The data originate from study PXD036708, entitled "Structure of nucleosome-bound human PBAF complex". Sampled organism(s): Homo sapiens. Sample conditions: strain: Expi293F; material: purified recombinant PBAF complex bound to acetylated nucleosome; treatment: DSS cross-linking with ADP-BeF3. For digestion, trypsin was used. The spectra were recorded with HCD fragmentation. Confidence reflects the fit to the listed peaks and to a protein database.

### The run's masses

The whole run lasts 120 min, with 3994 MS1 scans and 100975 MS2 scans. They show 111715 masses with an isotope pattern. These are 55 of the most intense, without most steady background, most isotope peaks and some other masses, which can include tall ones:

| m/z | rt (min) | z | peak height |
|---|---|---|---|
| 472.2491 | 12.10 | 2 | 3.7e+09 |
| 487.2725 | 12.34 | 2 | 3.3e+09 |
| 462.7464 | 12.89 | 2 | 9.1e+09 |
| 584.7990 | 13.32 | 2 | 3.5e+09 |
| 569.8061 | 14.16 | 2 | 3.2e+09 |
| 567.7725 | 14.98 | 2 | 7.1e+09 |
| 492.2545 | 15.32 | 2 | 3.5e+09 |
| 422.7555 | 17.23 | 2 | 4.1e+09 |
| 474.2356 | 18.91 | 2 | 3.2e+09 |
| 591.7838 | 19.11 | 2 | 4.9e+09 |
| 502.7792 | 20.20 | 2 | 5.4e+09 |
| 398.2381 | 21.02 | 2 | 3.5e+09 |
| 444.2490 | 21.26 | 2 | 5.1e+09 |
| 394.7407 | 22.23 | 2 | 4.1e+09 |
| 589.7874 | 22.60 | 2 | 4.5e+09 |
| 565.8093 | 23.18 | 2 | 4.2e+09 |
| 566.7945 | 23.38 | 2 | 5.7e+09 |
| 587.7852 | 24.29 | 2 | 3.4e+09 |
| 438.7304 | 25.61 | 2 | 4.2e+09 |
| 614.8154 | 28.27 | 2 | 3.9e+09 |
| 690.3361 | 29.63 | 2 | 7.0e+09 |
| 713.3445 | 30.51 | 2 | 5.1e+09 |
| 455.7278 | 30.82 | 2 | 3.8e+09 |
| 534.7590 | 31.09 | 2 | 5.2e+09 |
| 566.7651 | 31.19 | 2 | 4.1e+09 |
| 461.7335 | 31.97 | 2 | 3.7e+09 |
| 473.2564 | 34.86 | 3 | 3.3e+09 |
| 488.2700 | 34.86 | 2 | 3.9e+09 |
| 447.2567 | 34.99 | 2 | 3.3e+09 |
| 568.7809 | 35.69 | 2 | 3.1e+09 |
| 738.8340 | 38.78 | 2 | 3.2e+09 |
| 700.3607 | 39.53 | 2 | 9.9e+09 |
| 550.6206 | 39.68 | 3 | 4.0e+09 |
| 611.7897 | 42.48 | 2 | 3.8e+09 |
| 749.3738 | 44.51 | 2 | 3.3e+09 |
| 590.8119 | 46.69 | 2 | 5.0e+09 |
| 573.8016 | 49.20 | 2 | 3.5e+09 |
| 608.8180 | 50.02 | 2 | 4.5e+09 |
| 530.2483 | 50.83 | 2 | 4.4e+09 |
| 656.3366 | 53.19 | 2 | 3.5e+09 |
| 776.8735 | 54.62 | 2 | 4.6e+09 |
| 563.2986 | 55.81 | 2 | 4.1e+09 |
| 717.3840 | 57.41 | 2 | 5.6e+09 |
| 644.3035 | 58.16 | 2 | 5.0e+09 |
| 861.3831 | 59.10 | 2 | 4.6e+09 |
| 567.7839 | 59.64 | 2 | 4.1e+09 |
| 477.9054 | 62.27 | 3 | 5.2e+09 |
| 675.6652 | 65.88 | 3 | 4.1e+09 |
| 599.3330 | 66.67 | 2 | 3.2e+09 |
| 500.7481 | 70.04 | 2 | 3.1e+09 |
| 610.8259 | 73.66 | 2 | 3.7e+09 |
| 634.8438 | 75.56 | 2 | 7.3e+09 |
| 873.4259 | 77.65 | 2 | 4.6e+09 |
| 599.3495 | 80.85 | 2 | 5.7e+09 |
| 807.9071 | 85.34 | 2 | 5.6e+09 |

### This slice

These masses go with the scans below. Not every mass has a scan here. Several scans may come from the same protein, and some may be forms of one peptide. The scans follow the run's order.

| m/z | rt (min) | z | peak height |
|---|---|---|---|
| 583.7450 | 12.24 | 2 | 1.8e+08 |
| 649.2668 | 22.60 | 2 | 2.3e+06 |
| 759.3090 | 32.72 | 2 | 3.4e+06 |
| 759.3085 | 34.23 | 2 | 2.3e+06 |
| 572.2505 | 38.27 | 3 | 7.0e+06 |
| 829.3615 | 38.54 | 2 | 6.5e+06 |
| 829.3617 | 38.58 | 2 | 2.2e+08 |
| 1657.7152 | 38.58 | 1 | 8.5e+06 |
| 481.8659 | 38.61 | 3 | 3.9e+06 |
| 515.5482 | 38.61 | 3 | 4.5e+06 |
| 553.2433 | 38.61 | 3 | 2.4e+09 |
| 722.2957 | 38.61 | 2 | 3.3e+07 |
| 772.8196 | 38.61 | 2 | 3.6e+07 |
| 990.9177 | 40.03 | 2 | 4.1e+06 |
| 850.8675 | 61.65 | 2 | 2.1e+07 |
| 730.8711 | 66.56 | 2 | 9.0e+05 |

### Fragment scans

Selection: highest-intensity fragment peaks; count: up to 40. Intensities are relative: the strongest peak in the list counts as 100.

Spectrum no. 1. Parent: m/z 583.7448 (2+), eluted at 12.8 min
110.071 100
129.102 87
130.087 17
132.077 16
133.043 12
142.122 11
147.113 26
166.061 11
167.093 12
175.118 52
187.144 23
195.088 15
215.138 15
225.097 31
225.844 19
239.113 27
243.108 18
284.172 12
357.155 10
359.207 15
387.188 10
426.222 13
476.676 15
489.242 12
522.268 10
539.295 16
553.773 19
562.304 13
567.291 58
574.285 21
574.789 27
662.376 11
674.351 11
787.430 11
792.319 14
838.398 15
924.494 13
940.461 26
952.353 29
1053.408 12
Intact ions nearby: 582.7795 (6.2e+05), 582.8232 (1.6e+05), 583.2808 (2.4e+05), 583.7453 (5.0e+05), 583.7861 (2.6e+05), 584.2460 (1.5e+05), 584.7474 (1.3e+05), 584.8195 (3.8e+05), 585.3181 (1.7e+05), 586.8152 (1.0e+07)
Identified fragments:
- 129.10: y1-H2O
- 952.35: y7
- 147.11: y1
- 187.14: a2
- 130.09: y1-NH3
- 476.68: y7^2
- 215.14: b2
- 792.32: y6
- 133.04: imm(C(cam))
- 1053.41: y8
- 387.19: y3-H2O
- 357.16: b3-H2O
Proposed sequence: LTC[Carbamidomethyl]EEEEEK
Chance of being right: 99%
Source protein: SWI/SNF-related matrix-associated actin-dependent regulator of chromatin subfamily A member 4 (SMARCA4, P51532) (or a close relative)

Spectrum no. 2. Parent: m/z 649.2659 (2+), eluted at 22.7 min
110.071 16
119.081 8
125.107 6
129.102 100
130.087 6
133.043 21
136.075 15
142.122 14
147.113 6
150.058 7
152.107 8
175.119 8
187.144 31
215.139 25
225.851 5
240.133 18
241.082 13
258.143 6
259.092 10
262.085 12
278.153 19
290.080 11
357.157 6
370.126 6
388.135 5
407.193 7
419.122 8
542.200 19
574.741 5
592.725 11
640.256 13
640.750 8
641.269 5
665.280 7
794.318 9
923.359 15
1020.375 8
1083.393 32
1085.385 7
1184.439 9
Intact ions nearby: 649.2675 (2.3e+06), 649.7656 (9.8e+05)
Compared with scan 1, this peptide measures about 131.04 Da heavier. The peaks in common include scan 1's b2. Moved by the same mass, divided by the ion's charge: scan 1's y1 to 278.15 (y2 here), y6 to 923.36 (y7 here), y7 to 1083.39 (y8 here), y7^2 to 542.20 (y8^2 here), y8 to 1184.44 (y9 here).
Identified fragments:
- 1083.39: y8
- 187.14: a2
- 215.14: b2
- 133.04: imm(C(cam))
- 278.15: y2
- 542.20: y8^2
- 240.13: EK-H2O internal
- 923.36: y7
- 640.26: precursor-H2O^2
- 241.08: EE-H2O internal
- 262.09: TC[Carbamidomethyl] internal
- 592.73: y9^2
- 290.08: C[Carbamidomethyl]E internal
- 259.09: EE internal
- 1184.44: y9
- 794.32: y6
- 640.75: precursor-NH3^2
- 419.12: C[Carbamidomethyl]EE internal
- 1020.38: b8
- 407.19: y3
- 150.06: y1
- 665.28: y5
- 357.16: b3-H2O
- 258.14: EK internal
- 370.13: EEE-H2O internal
- 388.14: EEE internal
- 574.74: b9^2
Proposed sequence: LTC[Carbamidomethyl]EEEEEKM
Chance of being right: 99%
Source protein: SWI/SNF-related matrix-associated actin-dependent regulator of chromatin subfamily A member 4 (SMARCA4, P51532)

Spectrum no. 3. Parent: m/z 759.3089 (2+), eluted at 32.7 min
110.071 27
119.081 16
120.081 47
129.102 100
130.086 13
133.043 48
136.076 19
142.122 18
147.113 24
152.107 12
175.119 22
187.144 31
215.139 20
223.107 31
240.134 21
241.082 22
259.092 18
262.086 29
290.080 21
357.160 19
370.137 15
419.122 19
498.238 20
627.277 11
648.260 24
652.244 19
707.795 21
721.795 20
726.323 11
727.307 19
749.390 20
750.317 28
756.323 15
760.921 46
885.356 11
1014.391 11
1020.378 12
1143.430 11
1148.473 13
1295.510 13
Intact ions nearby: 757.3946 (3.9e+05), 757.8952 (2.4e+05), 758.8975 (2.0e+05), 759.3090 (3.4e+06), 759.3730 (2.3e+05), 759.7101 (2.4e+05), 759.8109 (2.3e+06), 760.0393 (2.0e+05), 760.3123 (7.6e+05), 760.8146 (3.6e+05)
Relative to scan 2, the neutral mass is about 220.09 Da heavier. Shared peaks include that scan's b2 and b8. Shifted by that mass, divided by the ion's charge: that scan's y1 to 370.14 (y3 here), y2 to 498.24 (y4 here), y3 to 627.28 (y5 here), y5 to 885.36 (y7 here), y8^2 to 652.24 (y10^2 here).
Identified fragments:
- 133.04: imm(C(cam))
- 120.08: imm(F)
- 187.14: a2
- 223.11: y2
- 262.09: TC[Carbamidomethyl] internal
- 648.26: b10^2
- 241.08: EE-H2O internal
- 290.08: C[Carbamidomethyl]E internal
- 498.24: y4
- 215.14: b2
- 721.80: b11^2
- 419.12: C[Carbamidomethyl]EE internal
- 357.16: b3-H2O
- 652.24: y10^2
- 727.31: precursor-CH4SO^2
- 259.09: EE internal
- 756.32: y6
- 370.14: y3
- 1148.47: b9
- 1295.51: b10
- 1020.38: b8
- 885.36: y7
- 627.28: y5
Proposed sequence: LTC[Carbamidomethyl]EEEEEKM[Oxidation]FG
Chance of being right: 99%
Source protein: SWI/SNF-related matrix-associated actin-dependent regulator of chromatin subfamily A member 4 (SMARCA4, P51532)

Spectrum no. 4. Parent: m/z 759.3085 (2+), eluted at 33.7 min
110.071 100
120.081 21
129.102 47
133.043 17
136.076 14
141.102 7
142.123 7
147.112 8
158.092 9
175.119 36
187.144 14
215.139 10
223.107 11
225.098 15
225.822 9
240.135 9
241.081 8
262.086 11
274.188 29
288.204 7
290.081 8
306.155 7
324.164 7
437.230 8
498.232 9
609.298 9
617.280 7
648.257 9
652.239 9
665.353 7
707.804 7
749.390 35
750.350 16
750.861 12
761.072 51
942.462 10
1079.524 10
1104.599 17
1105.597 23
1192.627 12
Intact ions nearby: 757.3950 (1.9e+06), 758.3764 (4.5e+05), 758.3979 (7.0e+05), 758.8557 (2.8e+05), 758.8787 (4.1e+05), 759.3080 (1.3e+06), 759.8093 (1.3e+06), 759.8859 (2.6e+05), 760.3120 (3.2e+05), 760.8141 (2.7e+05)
Identified fragments:
- 120.08: imm(F)
- 133.04: imm(C(cam))
- 187.14: a2
- 223.11: y2
- 215.14: b2
- 648.26: b10^2
- 498.23: y4
- 652.24: y10^2
Proposed sequence: LTC[Carbamidomethyl]EEEEEKM[Oxidation]FG
Chance of being right: 40%
Source protein: SWI/SNF-related matrix-associated actin-dependent regulator of chromatin subfamily A member 4 (SMARCA4, P51532), if the peptide is right

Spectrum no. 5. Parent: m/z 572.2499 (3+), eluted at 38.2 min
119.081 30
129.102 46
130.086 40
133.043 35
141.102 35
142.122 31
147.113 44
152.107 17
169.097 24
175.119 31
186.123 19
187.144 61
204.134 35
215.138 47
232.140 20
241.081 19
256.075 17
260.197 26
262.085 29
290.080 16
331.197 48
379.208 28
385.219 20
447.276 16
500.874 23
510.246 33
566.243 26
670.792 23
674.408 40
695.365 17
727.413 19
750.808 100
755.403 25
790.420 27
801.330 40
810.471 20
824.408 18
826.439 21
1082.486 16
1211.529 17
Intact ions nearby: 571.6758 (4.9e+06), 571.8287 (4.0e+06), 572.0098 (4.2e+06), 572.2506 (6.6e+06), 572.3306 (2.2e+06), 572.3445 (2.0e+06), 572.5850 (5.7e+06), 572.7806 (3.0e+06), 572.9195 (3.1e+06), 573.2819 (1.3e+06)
Against scan 2, the neutral mass is about 417.21 Da heavier. Shared peaks include that scan's b2. Shifted by that mass, divided by the ion's charge: scan 2's y2 to 695.37 (y5 here), y3 to 824.41 (y6 here), y5 to 1082.49 (y8 here), y6 to 1211.53 (y9 here), y8^2 to 750.81 (y11^2 here).
Identified fragments:
- 750.81: y11^2
- 187.14: a2
- 215.14: b2
- 801.33: y12^2
- 133.04: imm(C(cam))
- 510.25: y4
- 175.12: y1
- 379.21: y3
- 566.24: precursor-H2O^3
- 500.87: y11^3
- 670.79: y10^2
- 232.14: y2
- 824.41: y6
- 695.37: y5
- 1211.53: y9
- 1082.49: y8
Proposed sequence: LTC[Carbamidomethyl]EEEEEK[Carbamidomethyl]MFGR
Chance of being right: 90%
Source protein: SWI/SNF-related matrix-associated actin-dependent regulator of chromatin subfamily A member 4 (SMARCA4, P51532)

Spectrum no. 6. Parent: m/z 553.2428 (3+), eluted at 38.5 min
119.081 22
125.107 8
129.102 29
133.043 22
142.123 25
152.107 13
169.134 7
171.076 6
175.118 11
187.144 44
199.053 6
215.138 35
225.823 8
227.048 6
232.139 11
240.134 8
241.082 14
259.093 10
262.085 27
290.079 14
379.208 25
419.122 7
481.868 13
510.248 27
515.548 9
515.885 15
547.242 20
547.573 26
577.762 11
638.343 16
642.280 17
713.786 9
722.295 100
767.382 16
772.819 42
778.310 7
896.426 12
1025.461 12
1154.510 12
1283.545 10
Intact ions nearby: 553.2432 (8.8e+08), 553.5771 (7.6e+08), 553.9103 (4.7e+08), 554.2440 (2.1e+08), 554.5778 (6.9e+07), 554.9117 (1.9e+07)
Compared with scan 5, this peptide measures about 57.02 Da lighter. Shared peaks include that scan's b2, y1, y2, y3 and y4. Shifted by that mass, divided by the ion's charge: scan 5's y5 to 638.34, y6 to 767.38, y8 to 1025.46, y9 to 1154.51, y10^2 to 642.28.
Identified fragments:
- 722.30: y11^2
- 187.14: a2
- 772.82: y12^2
- 215.14: b2
- 510.25: y4
- 262.09: TC[Carbamidomethyl] internal
- 547.57: precursor-NH3^3
- 379.21: y3
- 133.04: imm(C(cam))
- 547.24: precursor-H2O^3
- 642.28: y10^2
- 638.34: y5
- 767.38: y6
- 515.89: y12^3 iso1
- 290.08: C[Carbamidomethyl]E internal
- 241.08: EE-H2O internal
- 481.87: y11^3
- 1025.46: y8
- 896.43: y7
- 1154.51: y9
- 175.12: y1
- 232.14: y2
- 577.76: y9^2
- 259.09: EE internal
- 1283.55: y10
- 515.55: y12^3
- 419.12: C[Carbamidomethyl]EE internal
Proposed sequence: LTC[Carbamidomethyl]EEEEEKMFGR
Chance of being right: 99%
Source protein: SWI/SNF-related matrix-associated actin-dependent regulator of chromatin subfamily A member 4 (SMARCA4, P51532)

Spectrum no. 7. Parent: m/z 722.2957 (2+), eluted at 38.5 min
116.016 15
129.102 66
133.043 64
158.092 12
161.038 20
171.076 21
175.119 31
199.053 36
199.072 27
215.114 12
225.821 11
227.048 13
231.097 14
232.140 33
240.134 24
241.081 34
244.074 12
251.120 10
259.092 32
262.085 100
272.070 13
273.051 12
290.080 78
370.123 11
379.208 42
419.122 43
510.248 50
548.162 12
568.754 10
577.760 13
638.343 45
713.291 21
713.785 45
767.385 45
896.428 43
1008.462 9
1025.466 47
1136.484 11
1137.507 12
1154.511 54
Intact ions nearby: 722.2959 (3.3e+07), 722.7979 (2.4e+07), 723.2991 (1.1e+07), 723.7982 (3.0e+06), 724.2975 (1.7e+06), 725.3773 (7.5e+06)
Compared with scan 6, this peptide measures about 214.13 Da lighter. The two peak together, so the shorter may have broken off the longer in the ion source. Recurring here: scan 6's y3, y4, y5, y6, y7, y8, y9 and y9^2.
Identified fragments:
- 262.09: a2
- 290.08: b2
- 133.04: a1
- 1154.51: y9
- 510.25: y4
- 1025.47: y8
- 767.39: y6
- 638.34: y5
- 713.79: precursor-NH3^2
- 419.12: b3
- 896.43: y7
- 379.21: y3
- 241.08: EE-H2O internal
- 232.14: y2
- 259.09: EE internal
- 175.12: y1
- 713.29: precursor-H2O^2
- 231.10: EE-CO internal
- 272.07: b2-H2O
- 577.76: y9^2
- 215.11: y2-NH3
- 548.16: b4
- 158.09: y1-NH3
- 568.75: y9-H2O^2
Proposed sequence: C[Carbamidomethyl]EEEEEKMFGR
Chance of being right: 99%
Source protein: SWI/SNF-related matrix-associated actin-dependent regulator of chromatin subfamily A member 4 (SMARCA4, P51532)

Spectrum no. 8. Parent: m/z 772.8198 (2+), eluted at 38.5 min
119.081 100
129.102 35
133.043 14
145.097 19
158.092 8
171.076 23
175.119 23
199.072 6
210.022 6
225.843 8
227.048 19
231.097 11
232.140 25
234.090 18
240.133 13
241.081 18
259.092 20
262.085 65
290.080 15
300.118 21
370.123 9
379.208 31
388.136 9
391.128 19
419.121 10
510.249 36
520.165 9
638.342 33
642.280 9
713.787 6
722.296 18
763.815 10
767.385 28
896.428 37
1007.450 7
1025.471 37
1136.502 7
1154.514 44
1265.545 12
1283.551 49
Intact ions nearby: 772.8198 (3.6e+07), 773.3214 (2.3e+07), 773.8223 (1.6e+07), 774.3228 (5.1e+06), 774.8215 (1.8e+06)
Compared with scan 7, the neutral mass is about 101.05 Da heavier. The two peak together, so the shorter may have broken off the longer in the ion source. Recurring here: that scan's y2, y3, y4, y5, y6, y7, y8 and y9. Moved by the same mass: that scan's b2 to 391.13 (b3 here), b3 to 520.17 (b4 here).
Identified fragments:
- 262.09: b2
- 1283.55: y10
- 1154.51: y9
- 1025.47: y8
- 896.43: y7
- 510.25: y4
- 638.34: y5
- 379.21: y3
- 767.39: y6
- 232.14: y2
- 175.12: y1
- 259.09: EE internal
- 391.13: b3
- 234.09: a2
- 722.30: y11^2
- 241.08: EE-H2O internal
- 290.08: C[Carbamidomethyl]E internal
- 133.04: imm(C(cam))
- 1265.55: y10-H2O
- 231.10: EE-CO internal
- 419.12: C[Carbamidomethyl]EE internal
- 763.82: precursor-H2O^2
- 642.28: y10^2
- 370.12: EEE-H2O internal
- 388.14: EEE internal
- 520.17: b4
- 158.09: y1-NH3
- 1136.50: y9-H2O
- 1007.45: y8-H2O
- 713.79: y11-NH3^2
Proposed sequence: TC[Carbamidomethyl]EEEEEKMFGR
Chance of being right: 99%
Source protein: SWI/SNF-related matrix-associated actin-dependent regulator of chromatin subfamily A member 4 (SMARCA4, P51532)

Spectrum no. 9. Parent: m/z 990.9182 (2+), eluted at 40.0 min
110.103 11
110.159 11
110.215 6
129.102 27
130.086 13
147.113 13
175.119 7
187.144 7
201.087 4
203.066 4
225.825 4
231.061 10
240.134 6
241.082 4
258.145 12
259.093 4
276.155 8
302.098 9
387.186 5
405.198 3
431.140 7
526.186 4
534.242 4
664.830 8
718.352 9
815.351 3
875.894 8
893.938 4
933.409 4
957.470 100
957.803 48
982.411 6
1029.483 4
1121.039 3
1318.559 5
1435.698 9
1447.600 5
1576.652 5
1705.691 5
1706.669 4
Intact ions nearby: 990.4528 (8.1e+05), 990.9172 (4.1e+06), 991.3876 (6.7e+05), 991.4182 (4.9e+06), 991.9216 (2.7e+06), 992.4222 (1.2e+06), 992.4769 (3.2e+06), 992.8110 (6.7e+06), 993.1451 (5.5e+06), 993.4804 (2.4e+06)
Identified fragments:
- 129.10: y1-H2O
- 147.11: y1
- 130.09: y1-NH3
- 258.15: y2-H2O
- 231.06: b2
- 302.10: b3
- 875.89: y14^2
- 276.16: y2
- 431.14: b4
- 982.41: precursor-NH3^2
- 1447.60: b12
- 387.19: y3-H2O
- 1318.56: b11
- 1705.69: b14
- 1576.65: b13
- 534.24: y4
- 933.41: y15^2
- 1029.48: b9
- 203.07: a2
- 815.35: b7
- 405.20: y3
Proposed sequence: DDAEVERLTC[Carbamidomethyl]EEEEEK
Chance of being right: 99%
Source protein: SWI/SNF-related matrix-associated actin-dependent regulator of chromatin subfamily A member 4 (SMARCA4, P51532) (or a close relative)

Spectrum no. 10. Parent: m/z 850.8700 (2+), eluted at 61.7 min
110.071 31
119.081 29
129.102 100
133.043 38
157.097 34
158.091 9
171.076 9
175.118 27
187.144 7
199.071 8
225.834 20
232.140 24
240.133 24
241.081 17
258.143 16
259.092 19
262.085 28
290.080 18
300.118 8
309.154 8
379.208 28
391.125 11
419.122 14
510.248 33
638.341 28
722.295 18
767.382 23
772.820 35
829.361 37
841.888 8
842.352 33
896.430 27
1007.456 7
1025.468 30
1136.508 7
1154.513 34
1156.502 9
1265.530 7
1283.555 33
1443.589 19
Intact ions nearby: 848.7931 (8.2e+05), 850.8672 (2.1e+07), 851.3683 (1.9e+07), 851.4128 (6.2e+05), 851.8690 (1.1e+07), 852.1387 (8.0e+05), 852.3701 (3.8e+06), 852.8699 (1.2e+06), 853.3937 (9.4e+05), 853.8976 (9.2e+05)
Relative to scan 5, the neutral mass is about 14.00 Da lighter. The peaks in common include that scan's y1, y2, y3 and y4.
Identified fragments:
- 129.10: a1
- 133.04: imm(C(cam))
- 772.82: y12^2
- 157.10: b1
- 1154.51: y9
- 1283.56: y10
- 510.25: y4
- 842.35: precursor-NH3^2
- 1025.47: y8
- 379.21: y3
- 262.09: TC[Carbamidomethyl] internal
- 638.34: y5
- 175.12: y1
- 896.43: y7
- 240.13: b2-H2O
- 232.14: y2
- 767.38: y6
- 259.09: EE internal
- 1443.59: y11
- 290.08: C[Carbamidomethyl]E internal
- 722.30: y11^2
- 241.08: EE-H2O internal
- 258.14: b2
- 419.12: C[Carbamidomethyl]EE internal
- 391.13: TC[Carbamidomethyl]E internal
- 158.09: y1-NH3
- 1136.51: y9-H2O
- 1007.46: y8-H2O
Proposed sequence: [Carbamyl]-LTC[Carbamidomethyl]EEEEEKMFGR
Chance of being right: 90%
Source protein: SWI/SNF-related matrix-associated actin-dependent regulator of chromatin subfamily A member 4 (SMARCA4, P51532)

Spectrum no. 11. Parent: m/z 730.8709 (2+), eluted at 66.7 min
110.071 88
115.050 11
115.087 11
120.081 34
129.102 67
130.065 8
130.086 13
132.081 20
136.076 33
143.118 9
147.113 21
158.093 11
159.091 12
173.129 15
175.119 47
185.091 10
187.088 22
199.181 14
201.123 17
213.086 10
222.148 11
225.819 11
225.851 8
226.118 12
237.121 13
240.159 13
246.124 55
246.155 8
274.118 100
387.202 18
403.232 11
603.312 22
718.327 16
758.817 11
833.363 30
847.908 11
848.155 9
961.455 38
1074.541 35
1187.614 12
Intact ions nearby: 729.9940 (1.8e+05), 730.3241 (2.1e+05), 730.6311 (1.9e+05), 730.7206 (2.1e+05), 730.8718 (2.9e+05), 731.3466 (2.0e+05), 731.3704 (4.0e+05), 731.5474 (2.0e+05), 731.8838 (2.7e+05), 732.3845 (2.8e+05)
Identified fragments:
- 274.12: b2
- 246.12: a2
- 175.12: y1
- 961.46: y8
- 1074.54: y9
- 833.36: y7
- 603.31: y5
- 387.20: b3
- 1187.61: y10
- 159.09: imm(W)
- 158.09: y1-NH3
- 403.23: y3
Proposed sequence: SWIIKDDAEVER
Chance of being right: 99%
Source protein: SWI/SNF-related matrix-associated actin-dependent regulator of chromatin subfamily A member 4 (SMARCA4, P51532) (or a close relative)

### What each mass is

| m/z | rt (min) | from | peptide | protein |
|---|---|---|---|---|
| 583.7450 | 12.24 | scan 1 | LTC[Carbamidomethyl]EEEEEK | SMARCA4 (or a close relative) |
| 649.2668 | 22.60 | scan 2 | LTC[Carbamidomethyl]EEEEEKM | SMARCA4 |
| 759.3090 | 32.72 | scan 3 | LTC[Carbamidomethyl]EEEEEKM[Oxidation]FG | SMARCA4 |
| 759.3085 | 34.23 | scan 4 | LTC[Carbamidomethyl]EEEEEKM[Oxidation]FG (only a guess) | SMARCA4, if the peptide is right |
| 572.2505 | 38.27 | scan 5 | LTC[Carbamidomethyl]EEEEEK[Carbamidomethyl]MFGR | SMARCA4 |
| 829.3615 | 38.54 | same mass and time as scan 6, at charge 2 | LTC[Carbamidomethyl]EEEEEKMFGR | SMARCA4 |
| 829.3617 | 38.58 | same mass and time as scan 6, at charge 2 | LTC[Carbamidomethyl]EEEEEKMFGR | SMARCA4 |
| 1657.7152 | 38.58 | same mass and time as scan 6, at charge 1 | LTC[Carbamidomethyl]EEEEEKMFGR | SMARCA4 |
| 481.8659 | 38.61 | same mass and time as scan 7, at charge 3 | C[Carbamidomethyl]EEEEEKMFGR | SMARCA4 |
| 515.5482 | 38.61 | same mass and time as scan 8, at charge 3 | TC[Carbamidomethyl]EEEEEKMFGR | SMARCA4 |
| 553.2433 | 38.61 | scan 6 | LTC[Carbamidomethyl]EEEEEKMFGR | SMARCA4 |
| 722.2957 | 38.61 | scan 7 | C[Carbamidomethyl]EEEEEKMFGR | SMARCA4 |
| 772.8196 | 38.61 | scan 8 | TC[Carbamidomethyl]EEEEEKMFGR | SMARCA4 |
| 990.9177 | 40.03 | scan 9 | DDAEVERLTC[Carbamidomethyl]EEEEEK | SMARCA4 (or a close relative) |
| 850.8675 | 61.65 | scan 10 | [Carbamyl]-LTC[Carbamidomethyl]EEEEEKMFGR | SMARCA4 |
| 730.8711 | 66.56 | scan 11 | SWIIKDDAEVER | SMARCA4 (or a close relative) |

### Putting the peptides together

- Scans 1, 2, 3, 5, 6, 7, 8, 9, 10 and 11: 8 peptides of SWI/SNF-related matrix-associated actin-dependent regulator of chromatin subfamily A member 4 (SMARCA4, P51532). These scans cover residues 1345-1369 of its 1647 residues. 3 of the peptides could also come from a close relative. Scan 4 may belong here too.